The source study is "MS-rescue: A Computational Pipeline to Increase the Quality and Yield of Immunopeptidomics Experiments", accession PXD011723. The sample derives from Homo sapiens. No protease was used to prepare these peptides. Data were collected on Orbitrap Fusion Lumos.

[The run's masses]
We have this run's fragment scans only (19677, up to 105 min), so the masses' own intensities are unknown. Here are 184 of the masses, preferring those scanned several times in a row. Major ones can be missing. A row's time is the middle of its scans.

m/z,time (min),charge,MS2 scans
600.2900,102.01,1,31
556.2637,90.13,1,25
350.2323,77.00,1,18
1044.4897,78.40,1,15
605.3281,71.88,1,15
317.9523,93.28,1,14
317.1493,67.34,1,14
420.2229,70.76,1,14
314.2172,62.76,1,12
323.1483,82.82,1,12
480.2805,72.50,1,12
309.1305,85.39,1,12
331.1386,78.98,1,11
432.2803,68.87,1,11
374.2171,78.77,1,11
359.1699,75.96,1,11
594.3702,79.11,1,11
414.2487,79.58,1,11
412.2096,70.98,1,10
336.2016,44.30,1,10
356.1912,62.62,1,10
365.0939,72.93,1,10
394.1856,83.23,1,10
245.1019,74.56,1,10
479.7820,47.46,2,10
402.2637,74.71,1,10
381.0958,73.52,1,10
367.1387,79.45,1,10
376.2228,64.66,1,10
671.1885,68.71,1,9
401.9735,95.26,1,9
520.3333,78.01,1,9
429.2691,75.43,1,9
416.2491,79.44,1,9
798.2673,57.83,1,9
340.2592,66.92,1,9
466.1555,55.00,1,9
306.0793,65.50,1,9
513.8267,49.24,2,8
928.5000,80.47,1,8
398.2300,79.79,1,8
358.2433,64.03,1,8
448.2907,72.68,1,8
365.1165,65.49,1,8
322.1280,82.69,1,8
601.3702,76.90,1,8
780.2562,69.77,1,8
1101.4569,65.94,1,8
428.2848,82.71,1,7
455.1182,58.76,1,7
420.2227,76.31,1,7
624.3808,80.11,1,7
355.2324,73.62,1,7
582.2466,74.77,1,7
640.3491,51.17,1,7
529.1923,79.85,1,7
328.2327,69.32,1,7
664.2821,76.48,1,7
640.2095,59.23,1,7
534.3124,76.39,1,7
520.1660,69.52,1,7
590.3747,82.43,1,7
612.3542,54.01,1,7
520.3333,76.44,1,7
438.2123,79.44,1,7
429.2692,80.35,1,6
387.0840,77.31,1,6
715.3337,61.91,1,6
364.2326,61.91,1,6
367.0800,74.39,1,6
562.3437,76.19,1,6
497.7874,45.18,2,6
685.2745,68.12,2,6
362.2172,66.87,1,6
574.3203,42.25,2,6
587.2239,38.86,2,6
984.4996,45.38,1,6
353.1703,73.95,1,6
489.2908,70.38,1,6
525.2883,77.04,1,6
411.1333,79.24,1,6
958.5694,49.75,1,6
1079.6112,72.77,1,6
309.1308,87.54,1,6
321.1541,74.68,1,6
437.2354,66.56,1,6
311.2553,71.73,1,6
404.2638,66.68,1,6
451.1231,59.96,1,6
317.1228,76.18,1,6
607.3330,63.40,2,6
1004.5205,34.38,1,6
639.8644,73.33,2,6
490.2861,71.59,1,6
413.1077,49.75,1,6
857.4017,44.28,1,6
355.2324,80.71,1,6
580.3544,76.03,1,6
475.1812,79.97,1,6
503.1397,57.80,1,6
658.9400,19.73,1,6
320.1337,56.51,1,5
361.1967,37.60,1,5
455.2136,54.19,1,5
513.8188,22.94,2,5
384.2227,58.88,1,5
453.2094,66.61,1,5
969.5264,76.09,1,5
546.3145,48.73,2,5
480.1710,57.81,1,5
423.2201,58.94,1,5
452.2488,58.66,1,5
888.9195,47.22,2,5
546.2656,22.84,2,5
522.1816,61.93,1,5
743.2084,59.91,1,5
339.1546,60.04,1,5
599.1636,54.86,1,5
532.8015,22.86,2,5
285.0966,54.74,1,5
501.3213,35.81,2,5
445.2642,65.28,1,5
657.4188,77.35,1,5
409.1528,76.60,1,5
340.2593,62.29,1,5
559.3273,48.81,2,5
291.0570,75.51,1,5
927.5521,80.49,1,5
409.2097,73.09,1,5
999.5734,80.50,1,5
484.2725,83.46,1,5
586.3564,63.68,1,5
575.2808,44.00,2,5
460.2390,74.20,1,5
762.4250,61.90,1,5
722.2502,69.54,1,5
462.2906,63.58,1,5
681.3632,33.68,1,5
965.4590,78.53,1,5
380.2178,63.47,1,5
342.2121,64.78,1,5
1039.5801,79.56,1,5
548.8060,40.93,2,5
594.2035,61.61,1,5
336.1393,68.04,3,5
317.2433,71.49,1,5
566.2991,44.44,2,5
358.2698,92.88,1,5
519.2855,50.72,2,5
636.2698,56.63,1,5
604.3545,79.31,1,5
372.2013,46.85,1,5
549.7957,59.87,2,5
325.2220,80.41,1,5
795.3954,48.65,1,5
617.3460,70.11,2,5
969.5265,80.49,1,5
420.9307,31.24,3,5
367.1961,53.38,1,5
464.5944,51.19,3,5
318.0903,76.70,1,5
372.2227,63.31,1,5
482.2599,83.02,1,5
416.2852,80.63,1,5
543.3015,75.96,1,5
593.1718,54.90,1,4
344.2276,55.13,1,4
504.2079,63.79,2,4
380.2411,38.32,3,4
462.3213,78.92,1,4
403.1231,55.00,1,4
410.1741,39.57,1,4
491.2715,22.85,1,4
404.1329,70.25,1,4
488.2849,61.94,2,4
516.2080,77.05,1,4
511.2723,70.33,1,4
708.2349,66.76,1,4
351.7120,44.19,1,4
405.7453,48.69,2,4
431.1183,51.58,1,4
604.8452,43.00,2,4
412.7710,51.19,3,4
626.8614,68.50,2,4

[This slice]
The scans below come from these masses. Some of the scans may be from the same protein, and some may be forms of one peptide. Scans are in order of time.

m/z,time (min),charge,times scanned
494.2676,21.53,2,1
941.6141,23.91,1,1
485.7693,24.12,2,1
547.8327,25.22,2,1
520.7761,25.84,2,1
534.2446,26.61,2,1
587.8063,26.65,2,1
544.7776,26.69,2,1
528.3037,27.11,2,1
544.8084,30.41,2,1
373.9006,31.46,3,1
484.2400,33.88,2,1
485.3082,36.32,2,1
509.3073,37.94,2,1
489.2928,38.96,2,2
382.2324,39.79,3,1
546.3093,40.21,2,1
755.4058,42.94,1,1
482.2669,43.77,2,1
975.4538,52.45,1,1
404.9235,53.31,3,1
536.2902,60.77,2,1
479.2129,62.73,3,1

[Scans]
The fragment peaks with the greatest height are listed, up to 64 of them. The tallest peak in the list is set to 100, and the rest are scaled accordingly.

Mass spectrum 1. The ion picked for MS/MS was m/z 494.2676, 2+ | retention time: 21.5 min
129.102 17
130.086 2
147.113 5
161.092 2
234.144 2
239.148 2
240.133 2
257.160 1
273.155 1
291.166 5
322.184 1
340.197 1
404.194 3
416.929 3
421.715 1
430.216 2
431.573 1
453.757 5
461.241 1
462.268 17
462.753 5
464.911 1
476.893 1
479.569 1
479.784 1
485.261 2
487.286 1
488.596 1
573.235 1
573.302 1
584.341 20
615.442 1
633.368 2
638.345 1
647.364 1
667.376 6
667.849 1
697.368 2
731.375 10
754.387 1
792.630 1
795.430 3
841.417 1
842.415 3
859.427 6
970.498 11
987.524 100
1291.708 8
Top hit: KQM[Oxidation]PPVGSK - almost certain
Protein: Centromere protein C (CENPC, Q03188)
Interpreted peaks: y1-H2O = 129.10, y1-NH3 = 130.09, y1 = 147.11, y2 = 234.14, b2-H2O = 239.15, b2-NH3 = 240.13, b2 = 257.16, y3-H2O = 273.16, y3 = 291.17, b3-CH4SO = 340.20, b3 = 404.19, y8(2+) = 430.22, precursor-CH4SO(2+) = 462.27, precursor-H2O(2+) = 485.26, y5 = 487.29, y6 = 584.34, b6-CH4SO = 633.37, y7-CH4SO = 667.38, b6 = 697.37, y7 = 731.38, b7 = 754.39, y8-CH4SO = 795.43, b8 = 841.42, y8-NH3 = 842.42, y8 = 859.43, precursor = 987.52

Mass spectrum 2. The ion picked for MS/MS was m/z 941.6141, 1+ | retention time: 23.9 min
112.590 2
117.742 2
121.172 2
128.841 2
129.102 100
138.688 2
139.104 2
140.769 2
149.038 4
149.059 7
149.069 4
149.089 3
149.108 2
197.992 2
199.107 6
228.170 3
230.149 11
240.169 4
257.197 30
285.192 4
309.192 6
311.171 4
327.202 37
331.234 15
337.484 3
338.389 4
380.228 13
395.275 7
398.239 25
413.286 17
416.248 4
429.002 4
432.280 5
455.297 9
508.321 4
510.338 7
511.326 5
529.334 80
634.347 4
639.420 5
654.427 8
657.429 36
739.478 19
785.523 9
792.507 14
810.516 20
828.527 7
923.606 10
Top hit: GVKKPTKAL - almost certain
Protein: Branched-chain-amino-acid aminotransferase, cytosolic (BCAT1, P54687)
Interpreted peaks: a2 = 129.10, internal PT = 199.11, internal VK = 228.17, internal TK = 230.15, a3 = 257.20, b3 = 285.19, internal KPT-H2O = 309.19, internal KPT = 327.20, y3 = 331.23, b4-H2O = 395.28, internal PTKA = 398.24, b4 = 413.29, y4 = 432.28, internal KKPT = 455.30, b5 = 510.34, y5-H2O = 511.33, y5 = 529.33, y6-H2O = 639.42, y6 = 657.43, b7 = 739.48, y7 = 785.52, b8-H2O = 792.51, b8 = 810.52, precursor-H2O = 923.61

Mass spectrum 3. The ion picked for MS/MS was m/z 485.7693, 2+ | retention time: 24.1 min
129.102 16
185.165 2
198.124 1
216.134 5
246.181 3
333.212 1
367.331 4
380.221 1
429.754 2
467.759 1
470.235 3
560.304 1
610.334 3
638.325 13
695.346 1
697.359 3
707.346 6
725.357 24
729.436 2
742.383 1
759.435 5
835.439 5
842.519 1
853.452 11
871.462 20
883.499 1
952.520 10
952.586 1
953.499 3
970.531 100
Top hit: SPREPASKV - almost certain
Protein: Pleckstrin homology domain-containing family A member 1 (PLEKHA1, Q9HB21)
Interpreted peaks: y2 = 246.18, y3 = 333.21, b4 = 470.24, a6 = 610.33, b6 = 638.33, a7 = 697.36, b7-H2O = 707.35, b7 = 725.36, b8-H2O = 835.44, b8 = 853.45, y8 = 883.50, precursor = 970.53

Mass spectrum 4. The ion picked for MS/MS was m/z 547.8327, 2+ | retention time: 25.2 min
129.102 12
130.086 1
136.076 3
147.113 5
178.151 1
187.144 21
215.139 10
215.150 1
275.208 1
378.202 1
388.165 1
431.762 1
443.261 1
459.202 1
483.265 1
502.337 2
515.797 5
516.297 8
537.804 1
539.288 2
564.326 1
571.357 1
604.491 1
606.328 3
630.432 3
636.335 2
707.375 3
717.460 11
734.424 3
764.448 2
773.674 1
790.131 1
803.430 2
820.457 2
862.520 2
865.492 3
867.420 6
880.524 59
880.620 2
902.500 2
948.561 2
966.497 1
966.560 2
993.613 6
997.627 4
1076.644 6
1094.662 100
Top hit: TLYSKNIKK - almost certain
Protein: Transcription elongation factor A N-terminal and central domain-containing protein (TCEANC, Q8N8B7)
Interpreted peaks: y1-H2O = 129.10, y1-NH3 = 130.09, immonium Y = 136.08, y1 = 147.11, a2 = 187.14, b2 = 215.14, y2 = 275.21, b3 = 378.20, y7-H2O(2+) = 431.76, internal SKNI = 443.26, y4 = 502.34, y5 = 630.43, b6 = 707.38, y6 = 717.46, b7-NH3 = 803.43, b7 = 820.46, y7-H2O = 862.52, y7 = 880.52, b8 = 948.56, y8 = 993.61, precursor = 1094.66

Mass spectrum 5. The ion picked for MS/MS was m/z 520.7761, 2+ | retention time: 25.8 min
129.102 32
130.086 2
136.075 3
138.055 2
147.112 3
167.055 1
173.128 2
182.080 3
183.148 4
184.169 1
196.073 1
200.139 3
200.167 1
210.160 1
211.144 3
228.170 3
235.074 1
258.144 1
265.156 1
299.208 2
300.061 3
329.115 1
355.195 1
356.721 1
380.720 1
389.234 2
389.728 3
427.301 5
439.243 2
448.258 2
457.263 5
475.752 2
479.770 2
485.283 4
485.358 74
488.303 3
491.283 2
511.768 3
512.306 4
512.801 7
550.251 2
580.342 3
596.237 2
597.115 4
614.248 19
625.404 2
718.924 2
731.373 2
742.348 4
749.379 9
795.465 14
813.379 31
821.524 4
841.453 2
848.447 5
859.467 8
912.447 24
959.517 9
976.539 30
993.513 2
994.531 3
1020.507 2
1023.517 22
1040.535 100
Top hit: KVAKPTSM[Oxidation]Y - almost certain
Protein: Disks large homolog 1 (DLG1, Q12959)
Interpreted peaks: immonium Y = 136.08, y1 = 182.08, b2-H2O = 210.16, b2-NH3 = 211.14, b2 = 228.17, b3 = 299.21, y2 = 329.12, b7(2+) = 356.72, b4 = 427.30, precursor-H2O(2+) = 511.77, y5-CH4SO = 550.25, y5-H2O = 596.24, y5 = 614.25, b6 = 625.40, y6 = 742.35, y7-CH4SO = 749.38, b8-CH4SO = 795.47, y7 = 813.38, b8-H2O = 841.45, y8-CH4SO = 848.45, b8 = 859.47, y8 = 912.45, precursor = 1040.54

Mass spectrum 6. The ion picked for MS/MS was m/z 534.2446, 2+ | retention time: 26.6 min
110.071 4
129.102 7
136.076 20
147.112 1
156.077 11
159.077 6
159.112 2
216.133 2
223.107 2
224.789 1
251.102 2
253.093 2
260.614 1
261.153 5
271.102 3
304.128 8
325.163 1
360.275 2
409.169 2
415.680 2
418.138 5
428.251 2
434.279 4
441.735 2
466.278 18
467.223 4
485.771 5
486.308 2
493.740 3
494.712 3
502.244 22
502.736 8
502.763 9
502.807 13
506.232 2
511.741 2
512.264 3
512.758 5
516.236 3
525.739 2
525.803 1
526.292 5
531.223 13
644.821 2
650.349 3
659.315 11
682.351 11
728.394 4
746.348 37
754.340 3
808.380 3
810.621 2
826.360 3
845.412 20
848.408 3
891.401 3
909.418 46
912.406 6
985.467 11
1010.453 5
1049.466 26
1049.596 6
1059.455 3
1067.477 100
Top hit: GTYSKIM[Oxidation]DH - almost certain
Protein: Rho-associated protein kinase 2 (ROCK2, O75116)
Interpreted peaks: immonium H = 110.07, immonium Y = 136.08, y1 = 156.08, b2 = 159.08, y2-H2O = 253.09, y2 = 271.10, b3-H2O = 304.13, b4 = 409.17, y3 = 418.14, y4-CH4SO = 467.22, precursor-CH4SO(2+) = 502.24, precursor-NH3(2+) = 525.74, y4 = 531.22, b6 = 650.35, y5 = 659.32, y6-CH4SO = 682.35, y6 = 746.35, y7-CH4SO = 845.41, b8-CH4SO = 848.41, y7-H2O = 891.40, y7 = 909.42, b8 = 912.41, y8 = 1010.45, precursor = 1067.48

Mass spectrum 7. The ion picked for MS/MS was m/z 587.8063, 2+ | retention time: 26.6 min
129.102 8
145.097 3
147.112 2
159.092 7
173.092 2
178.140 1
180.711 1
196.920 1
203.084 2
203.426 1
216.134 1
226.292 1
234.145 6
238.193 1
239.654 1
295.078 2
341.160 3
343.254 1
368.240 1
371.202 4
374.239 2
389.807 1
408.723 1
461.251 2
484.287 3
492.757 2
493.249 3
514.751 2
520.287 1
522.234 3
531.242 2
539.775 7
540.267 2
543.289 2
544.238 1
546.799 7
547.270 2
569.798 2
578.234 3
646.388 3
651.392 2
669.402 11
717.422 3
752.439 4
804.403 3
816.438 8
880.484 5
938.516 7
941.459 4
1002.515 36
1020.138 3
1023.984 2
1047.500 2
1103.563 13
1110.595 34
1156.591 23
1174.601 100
Top hit: ATWM[Oxidation]GKIHSK - almost certain
Protein: Xaa-Pro dipeptidase (PEPD, P12955)
Interpreted peaks: y1-H2O = 129.10, a2 = 145.10, y1 = 147.11, immonium W = 159.09, b2 = 173.09, y2-H2O = 216.13, y2 = 234.15, b3-H2O = 341.16, y3 = 371.20, y7(2+) = 408.72, y4 = 484.29, y8-H2O(2+) = 492.76, y8-NH3(2+) = 493.25, b9(2+) = 514.75, y6-H2O = 651.39, y6 = 669.40, y7-CH4SO = 752.44, b7 = 804.40, y7 = 816.44, y8-CH4SO = 938.52, b8 = 941.46, y8 = 1002.52, y9 = 1103.56, precursor = 1174.60

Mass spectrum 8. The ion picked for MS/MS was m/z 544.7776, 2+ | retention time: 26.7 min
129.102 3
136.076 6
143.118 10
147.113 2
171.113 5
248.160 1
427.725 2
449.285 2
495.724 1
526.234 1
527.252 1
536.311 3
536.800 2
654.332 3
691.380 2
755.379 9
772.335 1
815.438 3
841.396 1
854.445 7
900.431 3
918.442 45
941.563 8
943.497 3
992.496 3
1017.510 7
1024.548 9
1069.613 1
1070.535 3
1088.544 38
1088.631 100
Top hit: AVYTKMM[Oxidation]TK - about even or AVYTKM[Oxidation]MTK - about even
Too few site-determining ions to place the modification firmly.
Protein: Glucose-6-phosphate 1-dehydrogenase (G6PD, P11413)
Interpreted peaks, assuming the first: y1-H2O = 129.10, immonium Y = 136.08, a2 = 143.12, y1 = 147.11, b2 = 171.11, y2 = 248.16, y4 = 526.23, y5 = 654.33, y6-CH4SO = 691.38, y6 = 755.38, b7 = 841.40, y7-CH4SO = 854.45, y7-H2O = 900.43, y7 = 918.44, y8 = 1017.51, precursor = 1088.54

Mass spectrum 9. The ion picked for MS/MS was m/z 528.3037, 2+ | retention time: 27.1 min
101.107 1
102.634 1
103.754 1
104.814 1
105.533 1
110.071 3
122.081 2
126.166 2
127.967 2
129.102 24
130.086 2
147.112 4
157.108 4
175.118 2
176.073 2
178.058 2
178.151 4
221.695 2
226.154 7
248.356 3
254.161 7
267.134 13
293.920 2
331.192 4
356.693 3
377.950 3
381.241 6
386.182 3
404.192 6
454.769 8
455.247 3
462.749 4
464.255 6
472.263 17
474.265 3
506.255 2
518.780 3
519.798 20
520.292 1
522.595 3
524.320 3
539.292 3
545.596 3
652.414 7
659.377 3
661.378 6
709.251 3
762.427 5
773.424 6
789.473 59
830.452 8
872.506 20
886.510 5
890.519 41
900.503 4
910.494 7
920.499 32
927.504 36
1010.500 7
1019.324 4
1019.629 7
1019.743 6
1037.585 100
Top hit: KPKNAIHTF - almost certain
Protein: Catalase (CAT, P04040)
Interpreted peaks: a1 = 101.11, immonium H = 110.07, b2 = 226.15, y2 = 267.13, y3-H2O = 386.18, y3 = 404.19, y8-H2O(2+) = 455.25, y8(2+) = 464.26, internal PKNAI = 524.32, b6 = 652.41, internal PKNAIH = 661.38, b7 = 789.47, y7 = 830.45, b8-H2O = 872.51, b8 = 890.52, y8 = 927.50

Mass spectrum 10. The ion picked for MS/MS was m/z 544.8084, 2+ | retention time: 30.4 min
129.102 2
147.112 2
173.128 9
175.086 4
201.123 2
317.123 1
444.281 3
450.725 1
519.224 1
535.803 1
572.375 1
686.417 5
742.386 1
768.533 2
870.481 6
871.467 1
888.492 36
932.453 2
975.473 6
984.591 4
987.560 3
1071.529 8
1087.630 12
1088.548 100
Top hit: unknown

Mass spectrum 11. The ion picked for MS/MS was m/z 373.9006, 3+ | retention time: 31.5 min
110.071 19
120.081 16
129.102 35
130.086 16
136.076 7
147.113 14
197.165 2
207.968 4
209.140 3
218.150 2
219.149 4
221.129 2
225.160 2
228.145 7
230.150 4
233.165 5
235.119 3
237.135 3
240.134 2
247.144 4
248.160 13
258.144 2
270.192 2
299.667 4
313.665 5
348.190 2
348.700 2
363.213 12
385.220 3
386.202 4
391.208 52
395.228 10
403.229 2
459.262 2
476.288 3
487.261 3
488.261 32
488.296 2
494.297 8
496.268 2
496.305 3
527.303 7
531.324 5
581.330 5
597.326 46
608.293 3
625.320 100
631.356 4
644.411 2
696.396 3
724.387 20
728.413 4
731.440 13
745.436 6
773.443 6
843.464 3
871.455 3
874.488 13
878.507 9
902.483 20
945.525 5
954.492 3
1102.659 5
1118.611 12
Top hit: KLFSLKQQK - almost certain
Protein: NEDD8-conjugating enzyme Ubc12 (UBE2M, P61081)
Interpreted peaks: immonium F = 120.08, y1-H2O = 129.10, y1-NH3 = 130.09, y1 = 147.11, b2-NH3 = 225.16, y2-NH3 = 258.14, y3-H2O = 385.22, y3-NH3 = 386.20, y3 = 403.23, b4-NH3 = 459.26, b4 = 476.29, y8(2+) = 496.31, y4 = 531.32, y5 = 644.41, y6 = 731.44, y7 = 878.51
Another precursor seems to contribute: RAYPHVFTK (3+), giving b2 = 228.15, y2 = 248.16, b3 = 391.21, y3 = 395.23, b4 = 488.26, y4 = 494.30, b5 = 625.32, y5 = 631.36, b6 = 724.39, y6 = 728.41, b7 = 871.46

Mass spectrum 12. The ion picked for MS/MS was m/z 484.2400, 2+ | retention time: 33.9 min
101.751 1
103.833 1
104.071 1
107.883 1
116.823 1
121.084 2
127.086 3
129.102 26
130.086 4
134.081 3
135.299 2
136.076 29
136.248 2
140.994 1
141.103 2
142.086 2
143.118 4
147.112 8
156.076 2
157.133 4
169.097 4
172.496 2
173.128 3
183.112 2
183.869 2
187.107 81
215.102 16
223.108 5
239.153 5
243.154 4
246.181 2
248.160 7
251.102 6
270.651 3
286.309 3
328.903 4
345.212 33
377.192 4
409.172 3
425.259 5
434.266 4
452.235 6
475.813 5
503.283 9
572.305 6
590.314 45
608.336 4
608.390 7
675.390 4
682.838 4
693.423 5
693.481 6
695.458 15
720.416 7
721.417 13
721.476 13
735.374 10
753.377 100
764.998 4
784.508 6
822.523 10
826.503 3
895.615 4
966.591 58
Top hit: DVYSGTPTK - almost certain
Protein: Histone RNA hairpin-binding protein (SLBP, Q14493)
Interpreted peaks: y1-H2O = 129.10, y1-NH3 = 130.09, immonium Y = 136.08, y1 = 147.11, a2 = 187.11, b2 = 215.10, internal YS-CO = 223.11, y2 = 248.16, internal YS = 251.10, y3 = 345.21, y7(2+) = 377.19, internal YSGT = 409.17, y5 = 503.28, y6-H2O = 572.31, y6 = 590.31, y7-H2O = 735.37, y7 = 753.38
Another precursor seems to contribute: ALARPVLTK (2+), giving b6 = 608.39, b7 = 721.48, y7 = 784.51, b8 = 822.52

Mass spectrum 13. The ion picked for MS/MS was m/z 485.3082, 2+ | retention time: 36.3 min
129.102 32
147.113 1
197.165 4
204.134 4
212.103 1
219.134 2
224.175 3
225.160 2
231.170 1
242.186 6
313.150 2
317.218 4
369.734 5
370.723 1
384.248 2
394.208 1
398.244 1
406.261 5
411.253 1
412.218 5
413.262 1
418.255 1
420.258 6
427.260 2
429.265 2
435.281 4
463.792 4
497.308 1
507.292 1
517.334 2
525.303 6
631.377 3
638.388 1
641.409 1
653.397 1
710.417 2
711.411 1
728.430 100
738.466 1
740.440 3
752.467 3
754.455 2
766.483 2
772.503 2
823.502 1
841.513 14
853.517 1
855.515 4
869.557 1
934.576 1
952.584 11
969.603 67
Top hit: KLPNTVLGK - almost certain
Protein: EH domain-containing protein 1 (EHD1, Q9H4M9)
Interpreted peaks: y1-H2O = 129.10, y1 = 147.11, y2 = 204.13, internal PN = 212.10, b2-H2O = 224.18, b2-NH3 = 225.16, b2 = 242.19, internal PNT = 313.15, y3 = 317.22, internal PNTV = 412.22, y5 = 517.33, internal PNTVL = 525.30, y6 = 631.38, b6 = 653.40, y7-H2O = 710.42, y7 = 728.43, b7 = 766.48, b8 = 823.50, y8 = 841.51, precursor = 969.60

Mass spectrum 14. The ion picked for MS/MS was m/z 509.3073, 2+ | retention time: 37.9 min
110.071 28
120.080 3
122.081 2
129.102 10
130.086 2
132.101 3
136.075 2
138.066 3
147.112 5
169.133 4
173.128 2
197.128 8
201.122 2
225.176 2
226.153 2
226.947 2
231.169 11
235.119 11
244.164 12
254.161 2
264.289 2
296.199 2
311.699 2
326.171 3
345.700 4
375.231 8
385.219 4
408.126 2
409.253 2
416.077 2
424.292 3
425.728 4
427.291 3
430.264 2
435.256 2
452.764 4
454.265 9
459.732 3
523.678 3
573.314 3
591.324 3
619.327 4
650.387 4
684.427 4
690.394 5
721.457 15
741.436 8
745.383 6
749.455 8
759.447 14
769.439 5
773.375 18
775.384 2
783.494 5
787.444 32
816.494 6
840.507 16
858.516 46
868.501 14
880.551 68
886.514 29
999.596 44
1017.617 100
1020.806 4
Top hit: HPVEKPVVL - almost certain
Protein: Phagosome assembly factor 1 (PHAF1, Q9BSU1)
Interpreted peaks: immonium H = 110.07, y1 = 132.10, y2 = 231.17, b2 = 235.12, internal PVE = 326.17, b7-H2O(2+) = 385.22, internal KPVV = 424.29, y4 = 427.29, internal PVEK = 454.27, b5-H2O = 573.31, b5 = 591.32, internal PVEKPV = 650.39, y6 = 684.43, a7 = 759.45, b7-H2O = 769.44, y7 = 783.49, b7 = 787.44, a8 = 858.52, b8-H2O = 868.50, y8 = 880.55, b8 = 886.51

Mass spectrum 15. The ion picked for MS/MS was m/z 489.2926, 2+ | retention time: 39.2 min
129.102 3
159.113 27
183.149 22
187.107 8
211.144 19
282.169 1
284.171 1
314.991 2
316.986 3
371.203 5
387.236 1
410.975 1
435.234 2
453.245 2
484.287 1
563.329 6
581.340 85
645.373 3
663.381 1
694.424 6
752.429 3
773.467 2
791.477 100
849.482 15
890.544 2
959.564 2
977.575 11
Top hit: SVPLPISHK - almost certain
Protein: Ubiquitin carboxyl-terminal hydrolase 11 (USP11, P51784)
Interpreted peaks: y1-H2O = 129.10, a2 = 159.11, internal PL-CO = 183.15, b2 = 187.11, internal PL = 211.14, y5-H2O(2+) = 282.17, y2 = 284.17, y3 = 371.20, y7-H2O(2+) = 387.24, internal PISH = 435.23, y4 = 484.29, y5-H2O = 563.33, y5 = 581.34, internal PLPISH = 645.37, y7-H2O = 773.47, y7 = 791.48, y8 = 890.54, precursor = 977.58

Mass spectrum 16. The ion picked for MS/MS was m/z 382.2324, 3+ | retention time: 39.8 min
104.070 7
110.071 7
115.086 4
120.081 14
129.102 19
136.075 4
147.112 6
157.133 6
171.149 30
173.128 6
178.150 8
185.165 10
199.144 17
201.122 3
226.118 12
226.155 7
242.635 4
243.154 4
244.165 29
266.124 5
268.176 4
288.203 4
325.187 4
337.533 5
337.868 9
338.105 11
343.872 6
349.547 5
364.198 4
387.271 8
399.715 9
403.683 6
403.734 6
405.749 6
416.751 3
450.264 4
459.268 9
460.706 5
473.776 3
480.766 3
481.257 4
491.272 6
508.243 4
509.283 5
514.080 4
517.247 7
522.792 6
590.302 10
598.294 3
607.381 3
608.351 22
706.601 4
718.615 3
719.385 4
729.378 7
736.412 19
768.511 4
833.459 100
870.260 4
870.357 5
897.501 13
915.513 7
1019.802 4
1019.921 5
Top hit: VVLPQVQHPK - almost certain
Protein: Cyclin-dependent kinase-like 3 (CDKL3, Q8IVW4)
Interpreted peaks: immonium H = 110.07, y1-H2O = 129.10, y1 = 147.11, a2 = 171.15, b2 = 199.14, internal PQ = 226.12, y2-H2O = 226.16, y2 = 244.17, internal QH = 266.12, internal PQV = 325.19, y3-NH3 = 364.20, y8(2+) = 473.78, y4-H2O = 491.27, y4 = 509.28, internal PQVQH = 590.30, y5 = 608.35, y6-NH3 = 719.39, y6 = 736.41, y7 = 833.46

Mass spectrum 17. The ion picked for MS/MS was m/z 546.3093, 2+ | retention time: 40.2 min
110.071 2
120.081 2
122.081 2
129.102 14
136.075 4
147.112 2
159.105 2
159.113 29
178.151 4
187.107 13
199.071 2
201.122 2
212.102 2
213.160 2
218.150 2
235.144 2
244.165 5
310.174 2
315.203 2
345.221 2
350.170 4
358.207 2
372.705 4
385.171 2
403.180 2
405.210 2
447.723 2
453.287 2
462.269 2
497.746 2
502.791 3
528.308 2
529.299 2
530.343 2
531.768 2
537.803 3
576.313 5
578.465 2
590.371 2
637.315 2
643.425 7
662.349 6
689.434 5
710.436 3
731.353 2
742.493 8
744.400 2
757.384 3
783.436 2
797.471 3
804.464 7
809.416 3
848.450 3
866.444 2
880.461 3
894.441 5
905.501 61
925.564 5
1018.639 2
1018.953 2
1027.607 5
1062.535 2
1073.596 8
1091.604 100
Top hit: SVTDVKFAPK - almost certain
Protein: Nucleoporin SEH1 (SEH1L, Q96EE3)
Interpreted peaks: immonium F = 120.08, y1-H2O = 129.10, y1 = 147.11, a2 = 159.11, b2 = 187.11, y2 = 244.17, y3 = 315.20, y6(2+) = 345.22, b4-H2O = 385.17, b4 = 403.18, y4 = 462.27, y9(2+) = 502.79, y5 = 590.37, y6 = 689.43, y7 = 804.46, b8 = 848.45, y8 = 905.50, precursor = 1091.60
Another precursor seems to contribute: SVYVLVRQK (2+), giving b3 = 350.17, y4 = 530.34, y5 = 643.43, y6 = 742.49

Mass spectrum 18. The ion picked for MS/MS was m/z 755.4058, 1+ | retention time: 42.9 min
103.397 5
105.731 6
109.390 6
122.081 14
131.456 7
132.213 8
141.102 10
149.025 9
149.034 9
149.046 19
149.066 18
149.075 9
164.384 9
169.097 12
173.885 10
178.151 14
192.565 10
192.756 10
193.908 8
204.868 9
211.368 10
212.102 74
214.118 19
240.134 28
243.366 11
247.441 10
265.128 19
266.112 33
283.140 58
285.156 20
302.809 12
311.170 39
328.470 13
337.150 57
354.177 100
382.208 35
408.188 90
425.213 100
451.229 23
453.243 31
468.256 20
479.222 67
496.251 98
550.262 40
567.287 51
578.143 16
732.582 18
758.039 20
Top hit: NPAAAAAAV - almost certain
Protein: Ubiquitin carboxyl-terminal hydrolase 11 (USP11, P51784)
Interpreted peaks: internal PA-CO = 141.10, internal PA = 169.10, b2 = 212.10, internal AAA = 214.12, internal PAA = 240.13, b3 = 283.14, internal AAAA = 285.16, internal PAAA = 311.17, b4-NH3 = 337.15, b4 = 354.18, internal PAAAA = 382.21, b5-NH3 = 408.19, b5 = 425.21, internal PAAAAA = 453.24, a6 = 468.26, b6-NH3 = 479.22, b6 = 496.25, b7-NH3 = 550.26, b7 = 567.29

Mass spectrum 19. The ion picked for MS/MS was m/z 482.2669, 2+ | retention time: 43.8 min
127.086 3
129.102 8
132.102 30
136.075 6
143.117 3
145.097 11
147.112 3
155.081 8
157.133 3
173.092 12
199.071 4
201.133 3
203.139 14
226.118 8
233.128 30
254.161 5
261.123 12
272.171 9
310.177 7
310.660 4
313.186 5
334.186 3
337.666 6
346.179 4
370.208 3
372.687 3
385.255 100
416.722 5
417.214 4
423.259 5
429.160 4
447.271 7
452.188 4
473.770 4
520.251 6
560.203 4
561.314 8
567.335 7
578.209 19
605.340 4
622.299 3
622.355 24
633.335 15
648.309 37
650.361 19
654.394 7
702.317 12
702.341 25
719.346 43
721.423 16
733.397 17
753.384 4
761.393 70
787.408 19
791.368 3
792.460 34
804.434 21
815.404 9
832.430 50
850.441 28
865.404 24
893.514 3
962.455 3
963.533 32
Top hit: LPVHGEQAL - almost certain
Protein: PAS domain-containing serine/threonine-protein kinase (PASK, Q96RG2)
Interpreted peaks: y1 = 132.10, y2 = 203.14, y3-H2O = 313.19, internal PVH = 334.19, b7-NH3(2+) = 372.69, b8(2+) = 416.72, y8-NH3(2+) = 417.21, b4 = 447.27, internal HGEQ = 452.19, internal PVHGE = 520.25, a6 = 605.34, b6 = 633.34, internal PVHGEQ = 648.31, a7 = 733.40, y7 = 753.38, b7 = 761.39, a8 = 804.43, b8-NH3 = 815.40, b8 = 832.43, y8 = 850.44
Another precursor seems to contribute: ATAVAQLYK (2+), giving y1 = 147.11, b2 = 173.09, y2 = 310.18, y3 = 423.26, y5 = 622.36, y6 = 721.42, y7 = 792.46

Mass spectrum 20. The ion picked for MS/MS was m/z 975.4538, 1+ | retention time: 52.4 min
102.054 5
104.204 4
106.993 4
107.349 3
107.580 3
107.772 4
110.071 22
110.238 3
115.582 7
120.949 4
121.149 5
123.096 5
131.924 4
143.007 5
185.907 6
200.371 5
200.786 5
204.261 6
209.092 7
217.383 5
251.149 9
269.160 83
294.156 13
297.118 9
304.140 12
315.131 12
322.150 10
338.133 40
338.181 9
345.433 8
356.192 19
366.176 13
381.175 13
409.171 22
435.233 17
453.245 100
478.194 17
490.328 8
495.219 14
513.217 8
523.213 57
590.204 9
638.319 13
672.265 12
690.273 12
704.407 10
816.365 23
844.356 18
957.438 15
Top hit: [Gln->pyro-Glu]-QPEANPSHL - almost certain
Protein: Palladin (PALLD, Q8WX93)
Interpreted peaks: immonium E = 102.05, immonium H = 110.07, b2 = 209.09, y2-H2O = 251.15, y2 = 269.16, internal EAN-H2O = 297.12, internal PSH-H2O = 304.14, internal EAN = 315.13, internal PSH = 322.15, b3 = 338.13, y3-H2O = 338.18, y3 = 356.19, a4 = 381.18, b4 = 409.17, y4-H2O = 435.23, y4 = 453.25, a5 = 495.22, b5 = 523.21, y6 = 638.32, b7-NH3 = 690.27, a8 = 816.37, b8 = 844.36, precursor-H2O = 957.44

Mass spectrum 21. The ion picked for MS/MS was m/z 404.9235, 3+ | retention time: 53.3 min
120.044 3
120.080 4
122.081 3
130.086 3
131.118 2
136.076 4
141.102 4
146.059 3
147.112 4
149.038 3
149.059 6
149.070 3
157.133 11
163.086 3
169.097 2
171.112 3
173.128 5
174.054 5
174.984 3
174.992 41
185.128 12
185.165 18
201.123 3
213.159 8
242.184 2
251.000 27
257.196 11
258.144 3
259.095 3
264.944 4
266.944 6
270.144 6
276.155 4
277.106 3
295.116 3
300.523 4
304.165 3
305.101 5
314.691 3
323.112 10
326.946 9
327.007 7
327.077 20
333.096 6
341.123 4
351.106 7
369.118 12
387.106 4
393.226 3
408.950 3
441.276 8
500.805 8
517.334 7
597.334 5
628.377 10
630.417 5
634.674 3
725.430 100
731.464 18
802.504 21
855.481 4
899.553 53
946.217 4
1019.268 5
Top hit: IVTPATILKEK - almost certain
Protein: Branched-chain-amino-acid aminotransferase, cytosolic (BCAT1, P54687)
Interpreted peaks: y1-NH3 = 130.09, y1 = 147.11, a2 = 185.17, b2 = 213.16, y2-H2O = 258.14, internal TPA = 270.14, y2 = 276.16, y8(3+) = 300.52, y8-H2O(2+) = 441.28, y9(2+) = 500.81, y4 = 517.33, y5 = 630.42, y6 = 731.46, y7 = 802.50, y8 = 899.55

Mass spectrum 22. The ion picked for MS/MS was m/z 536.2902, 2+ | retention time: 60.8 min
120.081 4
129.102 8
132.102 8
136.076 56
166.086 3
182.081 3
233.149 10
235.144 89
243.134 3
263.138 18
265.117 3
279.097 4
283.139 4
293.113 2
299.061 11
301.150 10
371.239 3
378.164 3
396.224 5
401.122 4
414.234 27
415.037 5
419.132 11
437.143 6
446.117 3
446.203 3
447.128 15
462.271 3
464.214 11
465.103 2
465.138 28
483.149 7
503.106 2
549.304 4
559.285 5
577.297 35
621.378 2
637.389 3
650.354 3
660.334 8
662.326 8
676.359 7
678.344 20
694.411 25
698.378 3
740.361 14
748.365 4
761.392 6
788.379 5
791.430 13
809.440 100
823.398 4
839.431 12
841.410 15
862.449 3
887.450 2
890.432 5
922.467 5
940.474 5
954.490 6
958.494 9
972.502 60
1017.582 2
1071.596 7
Top hit: VYDGKIYTL - almost certain
Protein: Kelch-like protein 29 (KLHL29, Q96CT2)
Interpreted peaks: y1 = 132.10, immonium Y = 136.08, y2 = 233.15, a2 = 235.14, b2 = 263.14, internal YT = 265.12, internal YD = 279.10, internal DGK = 301.15, b3 = 378.16, internal DGKI = 414.23, internal GKIY = 462.27, internal YDGK = 464.21, y5 = 637.39, b6 = 676.36, y6 = 694.41, y7-H2O = 791.43, y7 = 809.44, b7 = 839.43, b8-H2O = 922.47, b8 = 940.47, y8-H2O = 954.49, y8 = 972.50

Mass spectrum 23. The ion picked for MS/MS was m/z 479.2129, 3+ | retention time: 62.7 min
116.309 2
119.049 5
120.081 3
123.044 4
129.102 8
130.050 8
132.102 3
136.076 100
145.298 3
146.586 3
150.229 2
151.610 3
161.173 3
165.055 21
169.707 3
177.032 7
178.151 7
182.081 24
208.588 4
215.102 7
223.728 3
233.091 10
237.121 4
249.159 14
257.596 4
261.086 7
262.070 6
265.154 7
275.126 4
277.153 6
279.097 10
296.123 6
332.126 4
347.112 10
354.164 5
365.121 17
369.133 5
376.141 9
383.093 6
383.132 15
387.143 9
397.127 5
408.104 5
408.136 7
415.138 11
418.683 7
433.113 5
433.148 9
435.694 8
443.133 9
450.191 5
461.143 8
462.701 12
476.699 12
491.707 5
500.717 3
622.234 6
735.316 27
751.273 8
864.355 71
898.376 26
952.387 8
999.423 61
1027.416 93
Top hit: no reliable match

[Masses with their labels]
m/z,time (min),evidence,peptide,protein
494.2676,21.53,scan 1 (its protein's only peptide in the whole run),KQM[Oxidation]PPVGSK,CENPC (rests on one peptide)
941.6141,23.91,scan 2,GVKKPTKAL,BCAT1
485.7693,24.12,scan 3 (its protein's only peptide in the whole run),SPREPASKV,PLEKHA1 (rests on one peptide)
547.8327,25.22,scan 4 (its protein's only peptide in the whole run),TLYSKNIKK,TCEANC (rests on one peptide)
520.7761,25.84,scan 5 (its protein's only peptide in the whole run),KVAKPTSM[Oxidation]Y,DLG1 (rests on one peptide)
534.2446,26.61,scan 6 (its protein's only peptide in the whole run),GTYSKIM[Oxidation]DH,ROCK2 (rests on one peptide)
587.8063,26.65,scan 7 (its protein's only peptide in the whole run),ATWM[Oxidation]GKIHSK,PEPD (rests on one peptide)
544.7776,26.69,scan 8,AVYTKMM[Oxidation]TK (site uncertain),G6PD
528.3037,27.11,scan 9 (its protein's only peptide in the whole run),KPKNAIHTF,CAT (rests on one peptide)
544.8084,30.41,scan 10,no label,-
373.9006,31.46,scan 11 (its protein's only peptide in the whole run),KLFSLKQQK,UBE2M (rests on one peptide)
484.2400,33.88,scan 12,DVYSGTPTK,SLBP
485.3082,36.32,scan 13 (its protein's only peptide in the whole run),KLPNTVLGK,EHD1 (rests on one peptide)
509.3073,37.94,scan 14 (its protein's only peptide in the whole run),HPVEKPVVL,PHAF1 (rests on one peptide)
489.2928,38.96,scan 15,SVPLPISHK,USP11
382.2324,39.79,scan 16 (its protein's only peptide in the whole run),VVLPQVQHPK,CDKL3 (rests on one peptide)
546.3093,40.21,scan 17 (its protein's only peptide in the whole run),SVTDVKFAPK,SEH1L (rests on one peptide)
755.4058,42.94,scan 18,NPAAAAAAV,USP11
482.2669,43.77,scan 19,LPVHGEQAL,PASK
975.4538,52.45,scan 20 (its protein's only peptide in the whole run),[Gln->pyro-Glu]-QPEANPSHL,PALLD (rests on one peptide)
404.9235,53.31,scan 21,IVTPATILKEK,BCAT1
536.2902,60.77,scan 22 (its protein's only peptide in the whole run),VYDGKIYTL,KLHL29 (rests on one peptide)
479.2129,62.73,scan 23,no label,-

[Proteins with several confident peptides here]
- Scans 2 and 21: 2 peptides of Branched-chain-amino-acid aminotransferase, cytosolic (BCAT1, P54687). These scans cover residues 31-41 and 174-182 of its 386 residues.
- Scans 15 and 18: 2 peptides of Ubiquitin carboxyl-terminal hydrolase 11 (USP11, P51784). These scans cover residues 50-58 and 485-493 of its 963 residues.